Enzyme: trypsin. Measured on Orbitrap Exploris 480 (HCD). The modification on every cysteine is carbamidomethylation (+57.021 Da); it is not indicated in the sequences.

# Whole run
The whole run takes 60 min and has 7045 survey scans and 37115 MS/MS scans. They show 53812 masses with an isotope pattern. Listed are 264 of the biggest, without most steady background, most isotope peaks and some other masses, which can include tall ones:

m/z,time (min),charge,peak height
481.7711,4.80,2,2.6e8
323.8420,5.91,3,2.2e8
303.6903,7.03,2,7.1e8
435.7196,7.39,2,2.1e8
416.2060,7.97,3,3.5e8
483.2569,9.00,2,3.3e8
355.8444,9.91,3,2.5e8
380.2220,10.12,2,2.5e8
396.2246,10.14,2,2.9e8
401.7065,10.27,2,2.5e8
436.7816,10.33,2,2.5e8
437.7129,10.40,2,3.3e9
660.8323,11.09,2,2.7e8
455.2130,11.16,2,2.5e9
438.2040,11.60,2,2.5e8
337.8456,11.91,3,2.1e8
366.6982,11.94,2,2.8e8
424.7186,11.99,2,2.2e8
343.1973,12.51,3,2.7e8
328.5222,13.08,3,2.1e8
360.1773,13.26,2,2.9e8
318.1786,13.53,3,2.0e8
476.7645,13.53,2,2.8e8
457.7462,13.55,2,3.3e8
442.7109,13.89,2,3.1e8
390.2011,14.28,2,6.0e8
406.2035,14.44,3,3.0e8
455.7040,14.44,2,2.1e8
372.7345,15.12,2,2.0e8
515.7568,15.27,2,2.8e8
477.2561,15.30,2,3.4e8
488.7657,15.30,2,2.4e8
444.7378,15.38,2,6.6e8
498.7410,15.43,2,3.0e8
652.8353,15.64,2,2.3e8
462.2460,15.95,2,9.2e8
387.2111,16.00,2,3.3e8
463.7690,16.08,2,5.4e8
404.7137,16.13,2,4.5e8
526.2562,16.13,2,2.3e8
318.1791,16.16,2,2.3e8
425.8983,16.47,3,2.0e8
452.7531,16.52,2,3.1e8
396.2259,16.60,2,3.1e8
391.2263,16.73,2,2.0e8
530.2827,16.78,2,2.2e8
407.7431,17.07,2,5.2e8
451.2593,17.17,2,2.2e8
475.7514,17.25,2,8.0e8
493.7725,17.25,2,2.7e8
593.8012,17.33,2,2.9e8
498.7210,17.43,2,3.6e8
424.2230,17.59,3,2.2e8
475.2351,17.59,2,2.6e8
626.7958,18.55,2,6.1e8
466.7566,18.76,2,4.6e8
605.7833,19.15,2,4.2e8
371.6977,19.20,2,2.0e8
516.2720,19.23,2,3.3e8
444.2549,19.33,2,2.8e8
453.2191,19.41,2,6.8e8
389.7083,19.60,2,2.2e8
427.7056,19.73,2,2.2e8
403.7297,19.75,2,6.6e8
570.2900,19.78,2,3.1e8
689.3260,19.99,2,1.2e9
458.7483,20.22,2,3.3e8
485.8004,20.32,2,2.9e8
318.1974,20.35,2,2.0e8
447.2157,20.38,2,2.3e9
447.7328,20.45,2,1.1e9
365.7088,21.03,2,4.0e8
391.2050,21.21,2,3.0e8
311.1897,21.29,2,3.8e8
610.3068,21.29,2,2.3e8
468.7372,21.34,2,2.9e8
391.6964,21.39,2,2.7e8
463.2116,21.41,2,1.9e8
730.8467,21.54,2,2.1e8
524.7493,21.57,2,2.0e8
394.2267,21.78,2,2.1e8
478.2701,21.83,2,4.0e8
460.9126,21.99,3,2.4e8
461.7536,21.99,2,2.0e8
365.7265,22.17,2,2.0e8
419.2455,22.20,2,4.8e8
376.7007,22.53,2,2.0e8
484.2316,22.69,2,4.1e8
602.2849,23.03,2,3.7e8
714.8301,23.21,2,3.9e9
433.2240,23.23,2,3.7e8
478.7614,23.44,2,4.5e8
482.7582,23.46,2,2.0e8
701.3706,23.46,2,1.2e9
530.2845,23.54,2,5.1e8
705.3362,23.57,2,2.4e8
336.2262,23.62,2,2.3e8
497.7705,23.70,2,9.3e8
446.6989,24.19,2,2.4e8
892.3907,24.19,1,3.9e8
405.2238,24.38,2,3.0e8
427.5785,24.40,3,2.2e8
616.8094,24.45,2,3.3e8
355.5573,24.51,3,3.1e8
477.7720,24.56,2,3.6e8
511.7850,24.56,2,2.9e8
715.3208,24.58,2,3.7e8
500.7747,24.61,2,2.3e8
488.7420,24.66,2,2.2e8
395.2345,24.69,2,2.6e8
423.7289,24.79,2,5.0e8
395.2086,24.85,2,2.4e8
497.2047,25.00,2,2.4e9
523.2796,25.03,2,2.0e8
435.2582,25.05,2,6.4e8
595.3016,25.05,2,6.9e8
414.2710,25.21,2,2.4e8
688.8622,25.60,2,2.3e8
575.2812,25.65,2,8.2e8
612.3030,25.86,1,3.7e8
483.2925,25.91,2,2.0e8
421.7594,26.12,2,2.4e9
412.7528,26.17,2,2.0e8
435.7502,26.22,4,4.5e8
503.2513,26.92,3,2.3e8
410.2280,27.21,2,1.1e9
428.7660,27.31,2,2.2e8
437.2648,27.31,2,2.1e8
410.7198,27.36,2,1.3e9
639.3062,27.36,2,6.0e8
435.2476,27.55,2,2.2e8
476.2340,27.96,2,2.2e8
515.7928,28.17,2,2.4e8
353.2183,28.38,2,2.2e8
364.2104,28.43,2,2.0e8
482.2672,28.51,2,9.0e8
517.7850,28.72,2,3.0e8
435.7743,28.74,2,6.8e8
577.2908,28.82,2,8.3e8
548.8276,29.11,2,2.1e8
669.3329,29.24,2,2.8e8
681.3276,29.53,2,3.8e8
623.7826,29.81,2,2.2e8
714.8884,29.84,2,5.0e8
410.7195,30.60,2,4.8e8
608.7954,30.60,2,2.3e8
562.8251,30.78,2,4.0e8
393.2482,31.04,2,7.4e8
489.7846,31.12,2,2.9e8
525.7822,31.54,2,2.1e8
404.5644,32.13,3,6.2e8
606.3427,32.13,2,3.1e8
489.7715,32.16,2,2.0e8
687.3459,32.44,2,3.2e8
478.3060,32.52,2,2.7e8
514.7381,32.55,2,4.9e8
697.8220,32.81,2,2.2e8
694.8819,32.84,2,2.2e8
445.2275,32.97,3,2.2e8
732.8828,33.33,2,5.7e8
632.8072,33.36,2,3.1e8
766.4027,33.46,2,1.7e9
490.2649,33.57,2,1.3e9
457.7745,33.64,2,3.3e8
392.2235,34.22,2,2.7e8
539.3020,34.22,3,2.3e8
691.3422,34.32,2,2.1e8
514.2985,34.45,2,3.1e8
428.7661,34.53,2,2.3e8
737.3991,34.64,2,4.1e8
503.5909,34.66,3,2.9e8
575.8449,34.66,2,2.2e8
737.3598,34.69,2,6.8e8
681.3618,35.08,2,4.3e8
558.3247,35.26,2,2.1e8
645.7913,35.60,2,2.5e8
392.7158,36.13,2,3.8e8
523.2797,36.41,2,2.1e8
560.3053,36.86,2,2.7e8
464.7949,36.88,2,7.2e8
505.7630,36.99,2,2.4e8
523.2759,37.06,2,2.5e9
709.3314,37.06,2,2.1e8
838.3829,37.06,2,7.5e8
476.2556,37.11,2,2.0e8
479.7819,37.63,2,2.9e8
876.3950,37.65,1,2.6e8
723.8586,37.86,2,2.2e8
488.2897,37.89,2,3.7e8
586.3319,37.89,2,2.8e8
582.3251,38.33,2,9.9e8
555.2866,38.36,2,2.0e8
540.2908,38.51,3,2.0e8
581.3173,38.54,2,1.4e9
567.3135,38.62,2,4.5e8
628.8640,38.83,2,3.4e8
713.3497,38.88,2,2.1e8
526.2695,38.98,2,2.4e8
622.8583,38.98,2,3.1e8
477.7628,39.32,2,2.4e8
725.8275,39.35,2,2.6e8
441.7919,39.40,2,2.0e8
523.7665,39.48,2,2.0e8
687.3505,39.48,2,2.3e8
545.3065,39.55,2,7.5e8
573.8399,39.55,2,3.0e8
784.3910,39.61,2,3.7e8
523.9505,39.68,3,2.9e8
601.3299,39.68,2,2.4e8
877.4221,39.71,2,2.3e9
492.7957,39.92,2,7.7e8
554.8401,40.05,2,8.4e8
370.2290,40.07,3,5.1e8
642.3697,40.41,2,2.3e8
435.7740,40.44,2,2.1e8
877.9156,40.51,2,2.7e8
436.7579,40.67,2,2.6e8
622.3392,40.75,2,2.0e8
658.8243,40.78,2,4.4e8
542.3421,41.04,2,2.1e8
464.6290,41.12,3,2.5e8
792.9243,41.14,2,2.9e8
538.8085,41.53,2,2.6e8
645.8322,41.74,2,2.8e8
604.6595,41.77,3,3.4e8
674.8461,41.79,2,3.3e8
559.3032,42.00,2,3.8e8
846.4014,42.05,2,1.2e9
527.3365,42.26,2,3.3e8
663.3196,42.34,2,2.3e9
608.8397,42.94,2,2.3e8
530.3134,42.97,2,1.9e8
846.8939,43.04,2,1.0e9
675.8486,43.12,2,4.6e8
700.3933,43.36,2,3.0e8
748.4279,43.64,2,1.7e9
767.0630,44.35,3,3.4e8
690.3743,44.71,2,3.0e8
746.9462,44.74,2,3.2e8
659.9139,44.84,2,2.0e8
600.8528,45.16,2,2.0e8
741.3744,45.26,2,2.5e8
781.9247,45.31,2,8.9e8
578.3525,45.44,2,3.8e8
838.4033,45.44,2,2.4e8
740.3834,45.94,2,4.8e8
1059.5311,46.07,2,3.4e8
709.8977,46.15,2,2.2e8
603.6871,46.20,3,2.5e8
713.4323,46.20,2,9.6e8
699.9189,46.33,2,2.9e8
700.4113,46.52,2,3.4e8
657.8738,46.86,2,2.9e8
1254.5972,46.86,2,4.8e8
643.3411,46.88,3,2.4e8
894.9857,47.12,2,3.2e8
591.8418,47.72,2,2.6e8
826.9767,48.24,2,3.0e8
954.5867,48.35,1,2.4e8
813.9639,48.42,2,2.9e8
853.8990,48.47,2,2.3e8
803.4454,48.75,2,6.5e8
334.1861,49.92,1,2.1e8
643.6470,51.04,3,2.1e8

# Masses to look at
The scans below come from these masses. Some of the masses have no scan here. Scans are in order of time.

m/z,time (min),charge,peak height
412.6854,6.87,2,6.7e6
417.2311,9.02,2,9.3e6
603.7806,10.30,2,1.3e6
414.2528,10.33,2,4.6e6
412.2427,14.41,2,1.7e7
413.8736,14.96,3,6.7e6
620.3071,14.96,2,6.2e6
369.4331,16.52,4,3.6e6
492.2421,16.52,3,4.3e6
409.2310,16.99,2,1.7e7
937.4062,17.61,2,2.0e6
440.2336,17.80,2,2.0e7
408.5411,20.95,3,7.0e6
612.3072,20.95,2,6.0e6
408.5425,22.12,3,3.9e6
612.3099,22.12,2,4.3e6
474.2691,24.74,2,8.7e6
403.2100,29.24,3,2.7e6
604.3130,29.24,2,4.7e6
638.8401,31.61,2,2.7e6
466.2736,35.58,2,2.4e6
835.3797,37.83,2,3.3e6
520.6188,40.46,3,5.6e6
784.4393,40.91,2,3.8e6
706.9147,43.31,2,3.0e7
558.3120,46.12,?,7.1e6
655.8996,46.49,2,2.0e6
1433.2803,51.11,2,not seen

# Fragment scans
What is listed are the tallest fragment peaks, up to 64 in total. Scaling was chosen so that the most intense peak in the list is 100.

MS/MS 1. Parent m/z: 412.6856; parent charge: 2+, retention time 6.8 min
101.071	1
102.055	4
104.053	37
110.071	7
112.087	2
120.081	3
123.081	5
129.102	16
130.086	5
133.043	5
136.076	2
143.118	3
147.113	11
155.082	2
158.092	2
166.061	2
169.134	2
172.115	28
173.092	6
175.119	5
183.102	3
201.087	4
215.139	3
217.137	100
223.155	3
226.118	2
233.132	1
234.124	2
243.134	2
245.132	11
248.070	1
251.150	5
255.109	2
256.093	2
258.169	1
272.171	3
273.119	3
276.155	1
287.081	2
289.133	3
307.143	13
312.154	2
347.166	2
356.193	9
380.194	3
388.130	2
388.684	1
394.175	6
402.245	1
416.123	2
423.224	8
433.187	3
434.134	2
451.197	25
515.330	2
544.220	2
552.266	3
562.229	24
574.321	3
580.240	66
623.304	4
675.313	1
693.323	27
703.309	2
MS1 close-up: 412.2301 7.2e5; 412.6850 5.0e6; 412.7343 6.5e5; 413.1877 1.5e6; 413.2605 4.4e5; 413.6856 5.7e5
First choice: MIEGSCK [99%]
Peak labels: 147.11 y1 | 307.14 y2 | 394.18 y3 | 451.20 y4 | 580.24 y5 | 693.32 y6 | 347.17 y6++ | 245.13 b2 | 129.10 y1-H2O | 130.09 y1-NH3 | 289.13 y2-H2O | 433.19 y4-H2O | 562.23 y5-H2O | 675.31 y6-H2O | 217.14 a2 | 215.14 int. IE-CO | 243.13 int. IE | 248.07 int. SC | 434.13 int. EGSC | 102.06 immonium E | 104.05 immonium M | 133.04 immonium C(cam)

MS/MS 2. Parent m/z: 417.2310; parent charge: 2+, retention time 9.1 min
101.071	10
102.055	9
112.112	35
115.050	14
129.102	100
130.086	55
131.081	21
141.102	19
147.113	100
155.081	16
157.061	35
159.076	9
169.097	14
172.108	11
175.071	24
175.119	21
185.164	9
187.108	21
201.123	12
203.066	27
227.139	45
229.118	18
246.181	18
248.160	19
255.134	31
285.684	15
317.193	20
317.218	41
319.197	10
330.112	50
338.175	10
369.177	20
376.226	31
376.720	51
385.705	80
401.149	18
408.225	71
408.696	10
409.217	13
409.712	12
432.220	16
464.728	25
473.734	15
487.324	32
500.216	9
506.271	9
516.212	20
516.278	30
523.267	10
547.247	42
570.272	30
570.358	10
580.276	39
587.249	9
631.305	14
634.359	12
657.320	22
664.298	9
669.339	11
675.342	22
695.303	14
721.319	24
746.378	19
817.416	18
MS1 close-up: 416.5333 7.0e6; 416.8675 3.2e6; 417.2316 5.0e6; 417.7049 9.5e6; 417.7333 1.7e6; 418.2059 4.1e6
First choice: QAM(ox)AVAVK [99%]
Peak labels: 147.11 y1 | 246.18 y2 | 317.22 y3 | 487.32 y5 | 634.36 y6 | 129.10 y1-H2O | 130.09 y1-NH3 | 570.36 y6-CH4SO | 330.11 b3-NH3 | 401.15 b4-NH3 | 500.22 b5-NH3 | 570.27 b6-H2O | 669.34 b7-H2O | 101.07 a1 | 172.11 a2 | 408.23 prec-H2O++

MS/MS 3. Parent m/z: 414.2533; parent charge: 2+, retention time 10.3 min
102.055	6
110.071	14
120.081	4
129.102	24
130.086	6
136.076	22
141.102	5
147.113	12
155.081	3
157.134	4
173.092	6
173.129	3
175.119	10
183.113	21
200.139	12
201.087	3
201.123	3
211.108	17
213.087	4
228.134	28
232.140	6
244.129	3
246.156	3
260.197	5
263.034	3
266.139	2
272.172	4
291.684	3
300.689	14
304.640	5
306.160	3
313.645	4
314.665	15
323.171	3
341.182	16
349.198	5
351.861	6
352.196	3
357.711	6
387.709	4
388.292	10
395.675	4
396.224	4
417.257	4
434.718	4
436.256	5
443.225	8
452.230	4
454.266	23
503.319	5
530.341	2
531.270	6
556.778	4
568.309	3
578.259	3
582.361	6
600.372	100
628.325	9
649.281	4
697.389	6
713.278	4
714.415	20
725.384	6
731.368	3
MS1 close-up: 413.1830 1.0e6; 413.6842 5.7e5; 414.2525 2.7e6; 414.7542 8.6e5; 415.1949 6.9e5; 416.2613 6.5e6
First choice: INPDKIK [99%]
Peak labels: 147.11 y1 | 260.20 y2 | 388.29 y3 | 503.32 y4 | 600.37 y5 | 300.69 y5++ | 714.42 y6 | 357.71 y6++ | 228.13 b2 | 568.31 b5 | 129.10 y1-H2O | 130.09 y1-NH3 | 582.36 y5-H2O | 291.68 y5-H2O++ | 697.39 y6-NH3 | 349.20 y6-NH3++ | 211.11 b2-NH3 | 200.14 a2 | 213.09 int. PD | 244.13 int. DK | 341.18 int. PDK | 454.27 int. PDKI

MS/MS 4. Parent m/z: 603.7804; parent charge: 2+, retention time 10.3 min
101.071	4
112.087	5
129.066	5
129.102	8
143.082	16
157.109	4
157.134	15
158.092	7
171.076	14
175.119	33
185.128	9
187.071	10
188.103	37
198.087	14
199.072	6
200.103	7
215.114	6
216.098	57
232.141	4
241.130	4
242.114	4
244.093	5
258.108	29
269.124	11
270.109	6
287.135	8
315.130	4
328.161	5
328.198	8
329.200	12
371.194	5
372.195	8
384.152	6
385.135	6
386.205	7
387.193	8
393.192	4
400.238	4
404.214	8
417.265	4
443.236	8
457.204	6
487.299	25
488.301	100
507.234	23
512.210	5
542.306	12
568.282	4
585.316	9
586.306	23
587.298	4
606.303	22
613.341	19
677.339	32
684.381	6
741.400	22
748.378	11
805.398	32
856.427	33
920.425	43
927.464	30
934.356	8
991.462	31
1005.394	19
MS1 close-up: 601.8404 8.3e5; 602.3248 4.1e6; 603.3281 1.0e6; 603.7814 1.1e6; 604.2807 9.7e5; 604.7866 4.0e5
First choice: NTADGAAVNAM(ox)R [99%]
Peak labels: 175.12 y1 | 393.19 y3 | 507.23 y4 | 606.30 y5 | 677.34 y6 | 748.38 y7 | 805.40 y8 | 920.43 y9 | 991.46 y10 | 216.10 b2 | 287.14 b3 | 157.11 y1-H2O | 158.09 y1-NH3 | 443.24 y4-CH4SO | 542.31 y5-CH4SO | 613.34 y6-CH4SO | 684.38 y7-CH4SO | 741.40 y8-CH4SO | 856.43 y9-CH4SO | 927.46 y10-CH4SO | 198.09 b2-H2O | 199.07 b2-NH3 | 269.12 b3-H2O | 270.11 b3-NH3 | 384.15 b4-H2O | 385.14 b4-NH3 | 512.21 b6-H2O | 188.10 a2 | 101.07 int. GA-CO | 129.07 int. GA | 143.08 int. AA | 187.07 int. AD | 200.10 int. GAA | 244.09 int. ADG | 315.13 int. ADGA | 112.09 immonium R-NH3

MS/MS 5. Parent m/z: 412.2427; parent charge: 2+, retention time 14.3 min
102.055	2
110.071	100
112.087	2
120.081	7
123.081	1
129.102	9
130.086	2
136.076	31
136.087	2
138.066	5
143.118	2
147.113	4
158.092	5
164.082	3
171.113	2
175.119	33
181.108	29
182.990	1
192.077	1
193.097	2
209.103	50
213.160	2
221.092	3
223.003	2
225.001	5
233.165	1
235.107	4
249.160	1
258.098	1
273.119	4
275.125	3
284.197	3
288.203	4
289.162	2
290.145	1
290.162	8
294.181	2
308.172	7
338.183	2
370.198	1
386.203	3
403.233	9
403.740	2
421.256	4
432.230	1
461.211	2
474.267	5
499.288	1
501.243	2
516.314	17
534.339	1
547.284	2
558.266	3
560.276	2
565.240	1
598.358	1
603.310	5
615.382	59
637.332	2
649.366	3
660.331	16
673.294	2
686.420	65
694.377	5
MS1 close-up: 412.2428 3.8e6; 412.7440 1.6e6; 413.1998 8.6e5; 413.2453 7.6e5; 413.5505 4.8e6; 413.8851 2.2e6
First choice: HAVLIDR [99%]
Peak labels: 175.12 y1 | 290.15 y2 | 403.23 y3 | 516.31 y4 | 615.38 y5 | 686.42 y6 | 209.10 b2 | 308.17 b3 | 421.26 b4 | 534.34 b5 | 649.37 b6 | 158.09 y1-NH3 | 273.12 y2-NH3 | 386.20 y3-NH3 | 499.29 y4-NH3 | 598.36 y5-NH3 | 290.16 b3-H2O | 181.11 a2 | 143.12 int. AV-CO | 171.11 int. AV | 213.16 int. VL | 284.20 int. AVL | 110.07 immonium H | 112.09 immonium R-NH3

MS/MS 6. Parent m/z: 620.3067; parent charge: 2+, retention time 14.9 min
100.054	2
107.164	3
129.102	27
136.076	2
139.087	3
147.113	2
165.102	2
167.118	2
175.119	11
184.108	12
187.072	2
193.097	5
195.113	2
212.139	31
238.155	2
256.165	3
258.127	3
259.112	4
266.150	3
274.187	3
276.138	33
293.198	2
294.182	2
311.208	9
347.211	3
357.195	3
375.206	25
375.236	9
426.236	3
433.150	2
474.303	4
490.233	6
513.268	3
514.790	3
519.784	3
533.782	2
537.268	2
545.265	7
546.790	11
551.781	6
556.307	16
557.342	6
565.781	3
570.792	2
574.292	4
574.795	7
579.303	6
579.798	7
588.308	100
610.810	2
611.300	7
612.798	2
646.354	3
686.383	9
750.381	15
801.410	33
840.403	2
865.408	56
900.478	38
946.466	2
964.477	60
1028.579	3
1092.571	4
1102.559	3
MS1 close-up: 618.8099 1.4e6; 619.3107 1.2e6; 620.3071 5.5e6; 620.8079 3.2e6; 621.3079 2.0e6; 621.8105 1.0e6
First choice: M(ox)KVDEM(ox)VTVR [99%]
Peak labels: 175.12 y1 | 274.19 y2 | 375.24 y3 | 474.30 y4 | 750.38 y6 | 865.41 y7 | 964.48 y8 | 1092.57 y9 | 546.79 y9++ | 276.14 b2 | 375.21 b3 | 490.23 b4 | 557.34 y5-CH4SO | 686.38 y6-CH4SO | 801.41 y7-CH4SO | 900.48 y8-CH4SO | 946.47 y8-H2O | 1028.58 y9-CH4SO | 514.79 y9-CH4SO++ | 212.14 b2-CH4SO | 258.13 b2-H2O | 259.11 b2-NH3 | 311.21 b3-CH4SO | 357.20 b3-H2O | 426.24 b4-CH4SO | 347.21 a3 | 588.31 prec-CH4SO++ | 611.30 prec-H2O++

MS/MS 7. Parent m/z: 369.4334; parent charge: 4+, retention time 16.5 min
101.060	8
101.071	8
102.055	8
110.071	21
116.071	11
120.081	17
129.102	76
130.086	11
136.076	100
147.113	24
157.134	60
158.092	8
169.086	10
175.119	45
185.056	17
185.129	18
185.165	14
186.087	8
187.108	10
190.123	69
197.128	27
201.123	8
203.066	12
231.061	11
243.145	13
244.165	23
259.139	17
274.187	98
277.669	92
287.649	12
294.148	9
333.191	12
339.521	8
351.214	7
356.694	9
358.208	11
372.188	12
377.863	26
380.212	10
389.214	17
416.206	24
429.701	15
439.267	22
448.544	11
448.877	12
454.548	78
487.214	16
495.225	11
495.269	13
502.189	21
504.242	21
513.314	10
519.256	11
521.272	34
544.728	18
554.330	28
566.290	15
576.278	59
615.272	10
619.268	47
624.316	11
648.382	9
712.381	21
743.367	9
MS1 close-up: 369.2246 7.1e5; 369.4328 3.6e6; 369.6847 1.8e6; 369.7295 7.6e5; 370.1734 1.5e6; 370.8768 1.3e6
First choice: LDDDRIKDDDVR [99%]
Peak labels: 175.12 y1 | 274.19 y2 | 389.21 y3 | 504.24 y4 | 619.27 y5 | 339.52 y8+++ | 566.29 y9++ | 377.86 y9+++ | 416.21 y10+++ | 454.55 y11+++ | 615.27 b5 | 158.09 y1-NH3 | 372.19 y3-NH3 | 487.21 y4-NH3 | 201.12 a2 | 502.19 int. DDDR | 513.31 int. DRIK

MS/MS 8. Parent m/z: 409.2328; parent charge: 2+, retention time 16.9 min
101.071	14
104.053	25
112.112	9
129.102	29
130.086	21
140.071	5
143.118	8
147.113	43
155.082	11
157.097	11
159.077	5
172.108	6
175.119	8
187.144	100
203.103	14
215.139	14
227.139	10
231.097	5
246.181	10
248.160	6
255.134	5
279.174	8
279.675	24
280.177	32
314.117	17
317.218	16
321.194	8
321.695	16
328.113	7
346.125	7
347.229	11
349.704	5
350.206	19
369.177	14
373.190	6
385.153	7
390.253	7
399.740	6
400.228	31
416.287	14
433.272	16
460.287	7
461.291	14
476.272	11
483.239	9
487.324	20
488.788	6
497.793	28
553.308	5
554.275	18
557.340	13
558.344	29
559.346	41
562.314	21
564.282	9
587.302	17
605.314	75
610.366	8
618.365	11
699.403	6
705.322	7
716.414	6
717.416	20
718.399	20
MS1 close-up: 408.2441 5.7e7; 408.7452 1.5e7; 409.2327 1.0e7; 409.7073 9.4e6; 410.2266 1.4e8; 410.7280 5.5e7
Compared with scan 2, this peptide measures about 16.00 Da lighter. The peaks in common include scan 2's y1, y2, y3 and y5. Shifted by that mass: scan 2's y6 to 618.37.
First choice: QAMAVAVK [99%]
Peak labels: 147.11 y1 | 246.18 y2 | 317.22 y3 | 416.29 y4 | 487.32 y5 | 618.37 y6 | 129.10 y1-H2O | 130.09 y1-NH3 | 314.12 b3-NH3 | 385.15 b4-NH3 | 483.24 b5-H2O | 554.28 b6-H2O | 101.07 a1 | 172.11 a2 | 400.23 prec-H2O++ | 373.19 int. AMAV | 104.05 immonium M
Likely interfering peptide: TLEESIK (2+), giving 215.14 b2 | 347.23 y3 | 476.27 y4 | 605.31 y5 | 718.40 y6

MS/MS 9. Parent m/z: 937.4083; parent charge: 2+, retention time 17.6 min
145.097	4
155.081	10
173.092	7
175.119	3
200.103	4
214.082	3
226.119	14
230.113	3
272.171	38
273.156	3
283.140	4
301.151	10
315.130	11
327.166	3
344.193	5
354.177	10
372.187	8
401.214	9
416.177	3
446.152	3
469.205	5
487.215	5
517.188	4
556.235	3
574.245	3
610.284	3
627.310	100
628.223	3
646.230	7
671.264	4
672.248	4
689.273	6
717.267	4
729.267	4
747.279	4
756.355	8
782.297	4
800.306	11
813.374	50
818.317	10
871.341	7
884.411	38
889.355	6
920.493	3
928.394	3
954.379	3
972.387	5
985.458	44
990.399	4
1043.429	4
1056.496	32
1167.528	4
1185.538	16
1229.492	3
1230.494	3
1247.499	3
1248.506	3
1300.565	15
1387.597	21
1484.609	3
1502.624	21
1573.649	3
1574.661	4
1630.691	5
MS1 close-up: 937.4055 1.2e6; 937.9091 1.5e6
First choice: ATAGADSDEATAGEPEEPR [99%]
Peak labels: 175.12 y1 | 272.17 y2 | 401.21 y3 | 627.31 y5 | 756.36 y6 | 813.37 y7 | 884.41 y8 | 985.46 y9 | 1056.50 y10 | 1185.54 y11 | 1300.57 y12 | 1387.60 y13 | 1502.62 y14 | 1573.65 y15 | 1630.69 y16 | 173.09 b2 | 301.15 b4 | 372.19 b5 | 487.22 b6 | 574.25 b7 | 689.27 b8 | 818.32 b9 | 889.36 b10 | 990.40 b11 | 1247.50 b14 | 610.28 y5-NH3 | 1167.53 y11-H2O | 1484.61 y14-H2O | 155.08 b2-H2O | 226.12 b3-H2O | 283.14 b4-H2O | 354.18 b5-H2O | 469.21 b6-H2O | 556.24 b7-H2O | 671.26 b8-H2O | 800.31 b9-H2O | 871.34 b10-H2O | 972.39 b11-H2O | 1043.43 b12-H2O | 1229.49 b14-H2O | 145.10 a2 | 273.16 a4 | 344.19 a5 | 928.39 prec-H2O++ | 200.10 int. AGA | 230.11 int. TAG | 315.13 int. AGAD | 1230.49 b14-H2O 13C | 1248.51 b14 13C | 1574.66 y15 13C

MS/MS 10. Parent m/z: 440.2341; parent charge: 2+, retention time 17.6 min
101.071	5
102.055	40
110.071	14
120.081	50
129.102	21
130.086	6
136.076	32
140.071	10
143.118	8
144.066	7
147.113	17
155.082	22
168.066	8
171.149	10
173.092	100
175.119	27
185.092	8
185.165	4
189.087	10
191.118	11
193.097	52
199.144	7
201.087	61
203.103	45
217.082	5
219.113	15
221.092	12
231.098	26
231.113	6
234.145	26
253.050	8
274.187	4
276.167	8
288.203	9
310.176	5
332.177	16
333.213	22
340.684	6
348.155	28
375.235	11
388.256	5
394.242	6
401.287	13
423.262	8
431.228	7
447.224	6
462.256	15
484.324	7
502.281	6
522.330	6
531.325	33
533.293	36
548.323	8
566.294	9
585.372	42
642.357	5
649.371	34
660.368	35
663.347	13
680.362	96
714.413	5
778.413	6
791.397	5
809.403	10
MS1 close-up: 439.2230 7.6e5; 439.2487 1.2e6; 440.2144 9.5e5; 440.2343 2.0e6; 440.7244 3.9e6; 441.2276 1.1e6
First choice: TETM(ox)ILR [90%]
Peak labels: 175.12 y1 | 288.20 y2 | 401.29 y3 | 548.32 y4 | 649.37 y5 | 778.41 y6 | 231.10 b2 | 484.32 y4-CH4SO | 585.37 y5-CH4SO | 714.41 y6-CH4SO | 203.10 a2 | 431.23 prec-H2O++ | 102.06 immonium E

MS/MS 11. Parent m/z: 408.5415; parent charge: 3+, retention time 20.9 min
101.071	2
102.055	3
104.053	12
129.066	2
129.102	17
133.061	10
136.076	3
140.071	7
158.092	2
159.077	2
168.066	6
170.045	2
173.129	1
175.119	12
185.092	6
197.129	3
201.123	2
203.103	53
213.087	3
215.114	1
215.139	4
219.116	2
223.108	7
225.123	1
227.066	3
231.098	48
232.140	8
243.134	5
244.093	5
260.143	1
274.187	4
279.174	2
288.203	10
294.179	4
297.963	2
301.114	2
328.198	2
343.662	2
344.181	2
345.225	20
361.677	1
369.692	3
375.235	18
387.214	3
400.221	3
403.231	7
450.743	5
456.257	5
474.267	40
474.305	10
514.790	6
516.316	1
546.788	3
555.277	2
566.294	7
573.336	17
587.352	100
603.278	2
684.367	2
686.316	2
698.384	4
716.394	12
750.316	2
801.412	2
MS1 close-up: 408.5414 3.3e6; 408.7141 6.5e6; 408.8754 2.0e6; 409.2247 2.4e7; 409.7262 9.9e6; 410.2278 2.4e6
Relative to scan 6, the neutral mass is about 16.00 Da lighter. Shared peaks include that scan's y1, y2, y3, y4 and y9++. Moved by the same mass: scan 6's b2 to 260.14.
First choice: MKVDEM(ox)VTVR [90%]
Peak labels: 175.12 y1 | 274.19 y2 | 375.24 y3 | 474.31 y4 | 546.79 y9++ | 260.14 b2 | 603.28 b5 | 750.32 b6 | 158.09 y1-NH3 | 801.41 y7-CH4SO | 514.79 y9-CH4SO++ | 686.32 b6-CH4SO | 102.06 immonium E | 104.05 immonium M

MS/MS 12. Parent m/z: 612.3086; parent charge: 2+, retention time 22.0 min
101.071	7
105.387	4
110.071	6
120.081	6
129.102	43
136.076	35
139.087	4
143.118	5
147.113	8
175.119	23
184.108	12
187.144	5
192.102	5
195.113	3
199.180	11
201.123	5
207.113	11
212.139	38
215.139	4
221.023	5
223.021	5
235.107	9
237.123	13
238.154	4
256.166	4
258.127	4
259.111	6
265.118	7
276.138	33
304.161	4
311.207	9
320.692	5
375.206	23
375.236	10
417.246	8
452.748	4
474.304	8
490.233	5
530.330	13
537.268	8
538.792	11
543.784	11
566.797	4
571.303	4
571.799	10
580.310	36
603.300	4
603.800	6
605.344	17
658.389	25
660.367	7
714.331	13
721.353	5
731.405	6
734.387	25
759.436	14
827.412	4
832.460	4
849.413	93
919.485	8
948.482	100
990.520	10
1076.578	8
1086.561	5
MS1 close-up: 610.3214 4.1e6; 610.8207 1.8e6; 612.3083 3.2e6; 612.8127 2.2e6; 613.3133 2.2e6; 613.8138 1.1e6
The same neutral mass as scan 11, at another charge. A modification may sit on another residue here, which would move the fragments between the two sites. Shared peaks include that scan's y1, y3 and y4.
First choice: M(ox)KVDEMVTVR [99%]
Peak labels: 175.12 y1 | 375.24 y3 | 474.30 y4 | 605.34 y5 | 734.39 y6 | 849.41 y7 | 948.48 y8 | 1076.58 y9 | 538.79 y9++ | 276.14 b2 | 375.21 b3 | 490.23 b4 | 212.14 b2-CH4SO | 258.13 b2-H2O | 259.11 b2-NH3 | 311.21 b3-CH4SO | 580.31 prec-CH4SO++ | 603.30 prec-H2O++ | 603.80 prec-NH3++ | 201.12 int. VT

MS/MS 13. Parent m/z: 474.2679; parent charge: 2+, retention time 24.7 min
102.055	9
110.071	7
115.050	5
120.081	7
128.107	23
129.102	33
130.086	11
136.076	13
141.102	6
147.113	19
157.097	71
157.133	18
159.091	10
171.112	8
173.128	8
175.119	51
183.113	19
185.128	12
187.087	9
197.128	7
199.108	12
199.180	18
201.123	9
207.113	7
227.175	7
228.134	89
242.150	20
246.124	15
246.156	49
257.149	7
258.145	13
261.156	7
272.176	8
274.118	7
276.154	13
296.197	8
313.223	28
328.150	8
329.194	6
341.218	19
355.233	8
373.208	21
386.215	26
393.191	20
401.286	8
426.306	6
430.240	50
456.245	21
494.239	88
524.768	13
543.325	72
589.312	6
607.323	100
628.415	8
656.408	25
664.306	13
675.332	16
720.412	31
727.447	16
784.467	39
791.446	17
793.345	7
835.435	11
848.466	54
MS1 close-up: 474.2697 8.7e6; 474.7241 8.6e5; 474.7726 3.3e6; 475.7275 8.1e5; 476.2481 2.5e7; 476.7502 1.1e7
First choice: VGALLTAM(ox)R [90%]
Peak labels: 175.12 y1 | 393.19 y3 | 494.24 y4 | 607.32 y5 | 720.41 y6 | 791.45 y7 | 848.47 y8 | 157.10 b2 | 228.13 b3 | 341.22 b4 | 329.19 y3-CH4SO | 430.24 y4-CH4SO | 543.33 y5-CH4SO | 589.31 y5-H2O | 656.41 y6-CH4SO | 727.45 y7-CH4SO | 784.47 y8-CH4SO | 129.10 a2 | 313.22 a4 | 157.13 int. AL-CO | 185.13 int. AL | 199.18 int. LL-CO | 227.18 int. LL | 242.15 int. GAL | 355.23 int. GALL

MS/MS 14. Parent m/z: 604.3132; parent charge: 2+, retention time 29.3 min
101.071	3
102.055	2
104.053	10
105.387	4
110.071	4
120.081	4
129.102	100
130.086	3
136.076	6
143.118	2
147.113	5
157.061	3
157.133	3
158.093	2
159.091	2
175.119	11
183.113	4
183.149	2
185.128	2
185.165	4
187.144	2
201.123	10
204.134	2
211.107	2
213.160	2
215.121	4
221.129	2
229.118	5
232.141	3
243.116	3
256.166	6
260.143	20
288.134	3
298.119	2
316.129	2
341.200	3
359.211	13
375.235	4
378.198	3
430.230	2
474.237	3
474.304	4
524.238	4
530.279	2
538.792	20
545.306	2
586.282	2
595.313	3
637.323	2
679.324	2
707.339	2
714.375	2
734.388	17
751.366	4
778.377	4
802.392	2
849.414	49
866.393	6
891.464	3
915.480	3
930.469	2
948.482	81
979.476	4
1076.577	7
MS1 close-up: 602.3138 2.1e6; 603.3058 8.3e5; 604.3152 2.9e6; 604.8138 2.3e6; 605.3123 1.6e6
Compared with scan 12, this peptide measures about 15.99 Da lighter. Shared peaks include that scan's y1, y3, y4, y6, y7, y8, y9 and y9++. Moved by the same mass: that scan's b2 to 260.14, b3 to 359.21, b4 to 474.24.
First choice: MKVDEMVTVR [99%]
Peak labels: 175.12 y1 | 375.24 y3 | 474.30 y4 | 734.39 y6 | 849.41 y7 | 948.48 y8 | 1076.58 y9 | 538.79 y9++ | 260.14 b2 | 359.21 b3 | 474.24 b4 | 158.09 y1-NH3 | 930.47 y8-H2O | 530.28 y9-NH3++ | 243.12 b2-NH3 | 341.20 b3-H2O | 183.11 int. VT-H2O | 201.12 int. VT | 102.06 immonium E | 104.05 immonium M

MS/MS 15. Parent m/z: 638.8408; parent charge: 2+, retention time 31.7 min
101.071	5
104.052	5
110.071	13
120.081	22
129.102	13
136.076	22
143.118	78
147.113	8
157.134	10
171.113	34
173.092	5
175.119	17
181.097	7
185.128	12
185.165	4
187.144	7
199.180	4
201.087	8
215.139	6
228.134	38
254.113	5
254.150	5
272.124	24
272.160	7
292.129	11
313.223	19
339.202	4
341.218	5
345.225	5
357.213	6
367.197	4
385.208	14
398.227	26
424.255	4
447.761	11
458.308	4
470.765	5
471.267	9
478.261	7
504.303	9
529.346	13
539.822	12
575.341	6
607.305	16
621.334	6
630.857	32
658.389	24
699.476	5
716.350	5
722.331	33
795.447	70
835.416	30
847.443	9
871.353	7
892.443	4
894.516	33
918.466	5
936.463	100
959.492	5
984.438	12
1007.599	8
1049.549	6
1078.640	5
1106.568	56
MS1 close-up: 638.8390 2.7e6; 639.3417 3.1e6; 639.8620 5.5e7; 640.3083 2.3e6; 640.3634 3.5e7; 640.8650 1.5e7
First choice: AVGITLDETTTR [99%]
Peak labels: 175.12 y1 | 478.26 y4 | 607.31 y5 | 722.33 y6 | 835.42 y7 | 936.46 y8 | 1049.55 y9 | 1106.57 y10 | 171.11 b2 | 228.13 b3 | 341.22 b4 | 424.26 b5-H2O | 143.12 a2 | 313.22 a4 | 187.14 int. IT-CO | 215.14 int. IT | 254.15 int. GIT-H2O | 272.16 int. GIT

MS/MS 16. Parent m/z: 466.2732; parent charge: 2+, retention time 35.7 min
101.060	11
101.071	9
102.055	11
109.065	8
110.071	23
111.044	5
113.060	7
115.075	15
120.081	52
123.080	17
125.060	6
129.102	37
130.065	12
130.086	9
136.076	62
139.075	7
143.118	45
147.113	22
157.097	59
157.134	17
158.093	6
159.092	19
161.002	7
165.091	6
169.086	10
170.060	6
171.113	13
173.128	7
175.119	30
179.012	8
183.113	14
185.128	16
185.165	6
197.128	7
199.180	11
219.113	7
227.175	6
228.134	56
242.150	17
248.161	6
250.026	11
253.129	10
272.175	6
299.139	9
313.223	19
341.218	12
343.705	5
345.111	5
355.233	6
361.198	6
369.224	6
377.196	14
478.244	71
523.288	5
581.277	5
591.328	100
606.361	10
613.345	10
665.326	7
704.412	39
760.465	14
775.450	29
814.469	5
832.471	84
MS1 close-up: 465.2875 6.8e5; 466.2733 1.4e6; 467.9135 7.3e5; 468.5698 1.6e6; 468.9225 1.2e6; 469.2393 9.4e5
Compared with scan 13, this peptide measures about 15.99 Da lighter. Recurring here: that scan's b2, b3, b4 and y1. Moved by the same mass: that scan's y3 to 377.20, y4 to 478.24, y5 to 591.33, y6 to 704.41, y7 to 775.45.
First choice: VGALLTAMR [99%]
Peak labels: 175.12 y1 | 377.20 y3 | 478.24 y4 | 591.33 y5 | 704.41 y6 | 775.45 y7 | 832.47 y8 | 157.10 b2 | 228.13 b3 | 341.22 b4 | 158.09 y1-NH3 | 343.71 y6-H2O++ | 129.10 a2 | 313.22 a4 | 157.13 int. AL-CO | 185.13 int. AL | 199.18 int. LL-CO | 227.18 int. LL | 242.15 int. GAL | 355.23 int. GALL

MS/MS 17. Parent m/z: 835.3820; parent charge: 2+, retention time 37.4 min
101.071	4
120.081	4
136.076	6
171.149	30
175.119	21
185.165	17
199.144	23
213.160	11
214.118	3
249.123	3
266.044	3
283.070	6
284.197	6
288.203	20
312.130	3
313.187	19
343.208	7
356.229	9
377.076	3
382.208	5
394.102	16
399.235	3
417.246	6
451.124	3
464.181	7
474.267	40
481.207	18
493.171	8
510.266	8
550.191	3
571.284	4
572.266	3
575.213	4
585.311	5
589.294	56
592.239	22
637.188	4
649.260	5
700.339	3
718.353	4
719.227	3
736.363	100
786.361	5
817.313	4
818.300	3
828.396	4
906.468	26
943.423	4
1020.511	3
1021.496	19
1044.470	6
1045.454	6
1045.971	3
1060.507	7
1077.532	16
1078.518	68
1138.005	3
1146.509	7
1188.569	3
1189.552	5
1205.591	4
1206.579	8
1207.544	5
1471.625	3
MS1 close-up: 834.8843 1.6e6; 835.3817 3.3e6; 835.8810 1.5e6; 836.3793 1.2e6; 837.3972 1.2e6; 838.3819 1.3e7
First choice: no peptide assigned

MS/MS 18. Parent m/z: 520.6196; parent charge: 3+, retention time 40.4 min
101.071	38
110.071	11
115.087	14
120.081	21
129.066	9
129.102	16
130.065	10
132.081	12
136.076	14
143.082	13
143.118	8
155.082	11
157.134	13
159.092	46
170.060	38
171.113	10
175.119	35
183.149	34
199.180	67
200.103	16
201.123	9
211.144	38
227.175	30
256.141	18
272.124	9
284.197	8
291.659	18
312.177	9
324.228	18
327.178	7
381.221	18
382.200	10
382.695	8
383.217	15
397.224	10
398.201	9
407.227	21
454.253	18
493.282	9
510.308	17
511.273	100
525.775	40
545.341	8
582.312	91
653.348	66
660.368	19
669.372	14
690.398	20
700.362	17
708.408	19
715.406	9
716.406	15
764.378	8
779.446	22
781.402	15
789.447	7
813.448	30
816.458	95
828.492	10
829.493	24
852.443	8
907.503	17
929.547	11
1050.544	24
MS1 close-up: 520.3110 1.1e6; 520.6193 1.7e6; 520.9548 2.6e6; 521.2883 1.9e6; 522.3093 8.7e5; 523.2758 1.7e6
First choice: WPILPTAQAAGAAHR [99%]
Peak labels: 175.12 y1 | 312.18 y2 | 383.22 y3 | 454.25 y4 | 511.27 y5 | 256.14 y5++ | 582.31 y6 | 291.66 y6++ | 653.35 y7 | 327.18 y7++ | 781.40 y8 | 852.44 y9 | 1050.54 y11 | 525.78 y11++ | 397.22 b3 | 510.31 b4 | 708.41 b6 | 779.45 b7 | 907.50 b8 | 764.38 y8-NH3 | 382.70 y8-NH3++ | 690.40 b6-H2O | 115.09 int. AA-CO | 129.07 int. AG | 143.08 int. AA | 183.15 int. PI-CO | 199.18 int. IL-CO | 200.10 int. AQ | 211.14 int. PI | 227.18 int. IL | 324.23 int. PIL | 398.20 int. PTAQ | 101.07 immonium Q | 110.07 immonium H | 159.09 immonium W

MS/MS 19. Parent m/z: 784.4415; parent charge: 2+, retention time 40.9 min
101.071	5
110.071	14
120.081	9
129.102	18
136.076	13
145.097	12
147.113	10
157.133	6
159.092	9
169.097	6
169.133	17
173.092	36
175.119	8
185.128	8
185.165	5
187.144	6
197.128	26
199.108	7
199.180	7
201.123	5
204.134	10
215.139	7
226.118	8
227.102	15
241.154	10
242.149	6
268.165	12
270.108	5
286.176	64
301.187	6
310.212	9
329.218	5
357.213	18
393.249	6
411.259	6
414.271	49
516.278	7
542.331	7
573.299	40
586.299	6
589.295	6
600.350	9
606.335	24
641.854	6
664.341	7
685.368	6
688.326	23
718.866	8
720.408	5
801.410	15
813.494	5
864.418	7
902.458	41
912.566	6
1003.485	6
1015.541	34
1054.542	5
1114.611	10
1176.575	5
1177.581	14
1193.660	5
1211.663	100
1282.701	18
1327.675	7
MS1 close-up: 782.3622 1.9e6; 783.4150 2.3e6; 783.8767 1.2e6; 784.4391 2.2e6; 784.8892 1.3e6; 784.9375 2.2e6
First choice: TAIAPVITIDGPSGAGK [99%]
Peak labels: 147.11 y1 | 204.13 y2 | 516.28 y6 | 573.30 y7 | 688.33 y8 | 801.41 y9 | 902.46 y10 | 1015.54 y11 | 1114.61 y12 | 1211.66 y13 | 606.34 y13++ | 1282.70 y14 | 641.85 y14++ | 173.09 b2 | 286.18 b3 | 357.21 b4 | 129.10 y1-H2O | 1193.66 y13-H2O | 268.17 b3-H2O | 145.10 a2 | 329.22 a4 | 157.13 int. AI-CO | 169.10 int. AP | 169.13 int. PV-CO | 185.13 int. AI | 187.14 int. IT-CO | 197.13 int. PV | 215.14 int. IT | 270.11 int. DGP | 310.21 int. PVI | 411.26 int. PVIT

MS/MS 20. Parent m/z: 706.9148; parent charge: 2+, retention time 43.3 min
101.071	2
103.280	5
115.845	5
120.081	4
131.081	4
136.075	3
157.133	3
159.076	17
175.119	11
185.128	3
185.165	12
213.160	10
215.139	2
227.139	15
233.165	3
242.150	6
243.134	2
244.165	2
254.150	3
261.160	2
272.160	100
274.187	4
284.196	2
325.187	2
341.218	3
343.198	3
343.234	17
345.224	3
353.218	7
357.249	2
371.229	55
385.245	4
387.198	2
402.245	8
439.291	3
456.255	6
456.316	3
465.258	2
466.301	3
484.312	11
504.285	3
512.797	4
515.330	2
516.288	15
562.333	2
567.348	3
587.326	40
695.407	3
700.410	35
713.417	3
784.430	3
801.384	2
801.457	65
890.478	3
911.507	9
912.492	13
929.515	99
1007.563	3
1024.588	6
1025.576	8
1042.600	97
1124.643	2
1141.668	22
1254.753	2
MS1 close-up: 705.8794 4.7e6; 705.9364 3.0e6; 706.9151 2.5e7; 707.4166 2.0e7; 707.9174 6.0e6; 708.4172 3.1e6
First choice: SALVIQTLANGAVR [99%]
Peak labels: 175.12 y1 | 274.19 y2 | 345.22 y3 | 402.25 y4 | 516.29 y5 | 587.33 y6 | 700.41 y7 | 801.46 y8 | 929.52 y9 | 465.26 y9++ | 1042.60 y10 | 1141.67 y11 | 1254.75 y12 | 159.08 b2 | 272.16 b3 | 371.23 b4 | 484.31 b5 | 713.42 b7 | 784.43 y8-NH3 | 911.51 y9-H2O | 912.49 y9-NH3 | 456.26 y9-H2O++ | 1024.59 y10-H2O | 1025.58 y10-NH3 | 512.80 y10-H2O++ | 1124.64 y11-NH3 | 562.33 y11-H2O++ | 254.15 b3-H2O | 353.22 b4-H2O | 466.30 b5-H2O | 695.41 b7-H2O | 131.08 a2 | 244.17 a3 | 343.23 a4 | 456.32 a5 | 157.13 int. AL-CO | 185.13 int. AL | 185.17 int. LV-CO | 213.16 int. LV | 215.14 int. TL | 242.15 int. IQ | 284.20 int. ALV | 325.19 int. IQT-H2O | 341.22 int. VIQ | 343.20 int. IQT | 101.07 immonium Q

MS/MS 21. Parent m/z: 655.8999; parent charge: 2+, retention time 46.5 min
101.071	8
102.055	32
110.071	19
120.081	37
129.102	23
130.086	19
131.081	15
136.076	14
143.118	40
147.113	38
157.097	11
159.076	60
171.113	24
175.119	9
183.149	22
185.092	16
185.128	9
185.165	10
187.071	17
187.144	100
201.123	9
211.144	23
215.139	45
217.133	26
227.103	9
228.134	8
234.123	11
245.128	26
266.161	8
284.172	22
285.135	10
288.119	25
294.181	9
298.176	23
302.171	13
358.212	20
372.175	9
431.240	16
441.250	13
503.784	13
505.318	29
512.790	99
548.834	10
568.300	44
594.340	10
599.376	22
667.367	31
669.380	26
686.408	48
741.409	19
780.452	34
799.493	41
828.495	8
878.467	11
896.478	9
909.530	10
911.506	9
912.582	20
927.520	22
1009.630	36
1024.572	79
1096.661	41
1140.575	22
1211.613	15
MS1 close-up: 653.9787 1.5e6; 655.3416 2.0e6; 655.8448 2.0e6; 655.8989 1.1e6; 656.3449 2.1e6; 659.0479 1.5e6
First choice: TISPLISPELLK [99%]
Peak labels: 147.11 y1 | 599.38 y5 | 686.41 y6 | 799.49 y7 | 912.58 y8 | 1009.63 y9 | 505.32 y9++ | 1096.66 y10 | 548.83 y10++ | 215.14 b2 | 302.17 b3 | 129.10 y1-H2O | 130.09 y1-NH3 | 669.38 y6-NH3 | 187.14 a2 | 298.18 int. ISP | 102.06 immonium E

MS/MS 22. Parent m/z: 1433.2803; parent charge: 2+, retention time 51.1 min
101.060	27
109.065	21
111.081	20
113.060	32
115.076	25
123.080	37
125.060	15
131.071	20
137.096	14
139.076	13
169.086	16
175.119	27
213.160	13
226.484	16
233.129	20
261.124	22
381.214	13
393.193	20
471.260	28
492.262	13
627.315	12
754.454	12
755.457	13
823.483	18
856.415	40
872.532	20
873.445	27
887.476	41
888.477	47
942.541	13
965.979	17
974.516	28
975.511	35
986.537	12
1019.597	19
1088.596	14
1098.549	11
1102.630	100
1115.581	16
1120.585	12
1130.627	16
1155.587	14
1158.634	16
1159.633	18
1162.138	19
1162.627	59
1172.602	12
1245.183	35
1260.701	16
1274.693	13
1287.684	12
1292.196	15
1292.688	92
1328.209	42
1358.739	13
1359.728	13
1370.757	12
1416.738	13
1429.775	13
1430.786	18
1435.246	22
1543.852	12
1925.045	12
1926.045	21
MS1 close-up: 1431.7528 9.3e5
First choice: VIAPYPLSTPVADIAAQALSPQGIVAM(ox)R [90%]
Peak labels: 175.12 y1 | 393.19 y3 | 492.26 y4 | 887.48 y8 | 974.52 y9 | 1158.63 y11 | 213.16 b2 | 754.45 b7 | 942.54 b9 | 823.48 b8-H2O | 975.51 y9 13C | 1159.63 y11 13C

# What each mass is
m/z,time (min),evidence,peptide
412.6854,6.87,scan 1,MIEGSCK
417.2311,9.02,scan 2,QAM(ox)AVAVK
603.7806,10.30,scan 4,NTADGAAVNAM(ox)R
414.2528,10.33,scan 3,INPDKIK
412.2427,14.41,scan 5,HAVLIDR
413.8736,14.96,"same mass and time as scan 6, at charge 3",M(ox)KVDEM(ox)VTVR
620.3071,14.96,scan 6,M(ox)KVDEM(ox)VTVR
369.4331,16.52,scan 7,LDDDRIKDDDVR
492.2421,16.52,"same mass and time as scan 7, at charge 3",LDDDRIKDDDVR
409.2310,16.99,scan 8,QAMAVAVK
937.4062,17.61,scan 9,ATAGADSDEATAGEPEEPR
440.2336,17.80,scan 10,TETM(ox)ILR
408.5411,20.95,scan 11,MKVDEM(ox)VTVR
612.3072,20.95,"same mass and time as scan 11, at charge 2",MKVDEM(ox)VTVR
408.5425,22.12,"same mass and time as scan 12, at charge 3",M(ox)KVDEMVTVR
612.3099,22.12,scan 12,M(ox)KVDEMVTVR
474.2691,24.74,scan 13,VGALLTAM(ox)R
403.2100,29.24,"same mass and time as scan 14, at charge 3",MKVDEMVTVR
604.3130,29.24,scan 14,MKVDEMVTVR
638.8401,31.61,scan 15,AVGITLDETTTR
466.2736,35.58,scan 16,VGALLTAMR
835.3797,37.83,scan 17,unknown
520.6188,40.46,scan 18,WPILPTAQAAGAAHR
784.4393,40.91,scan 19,TAIAPVITIDGPSGAGK
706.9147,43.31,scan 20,SALVIQTLANGAVR
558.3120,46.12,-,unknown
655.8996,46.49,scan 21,TISPLISPELLK
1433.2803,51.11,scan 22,VIAPYPLSTPVADIAAQALSPQGIVAM(ox)R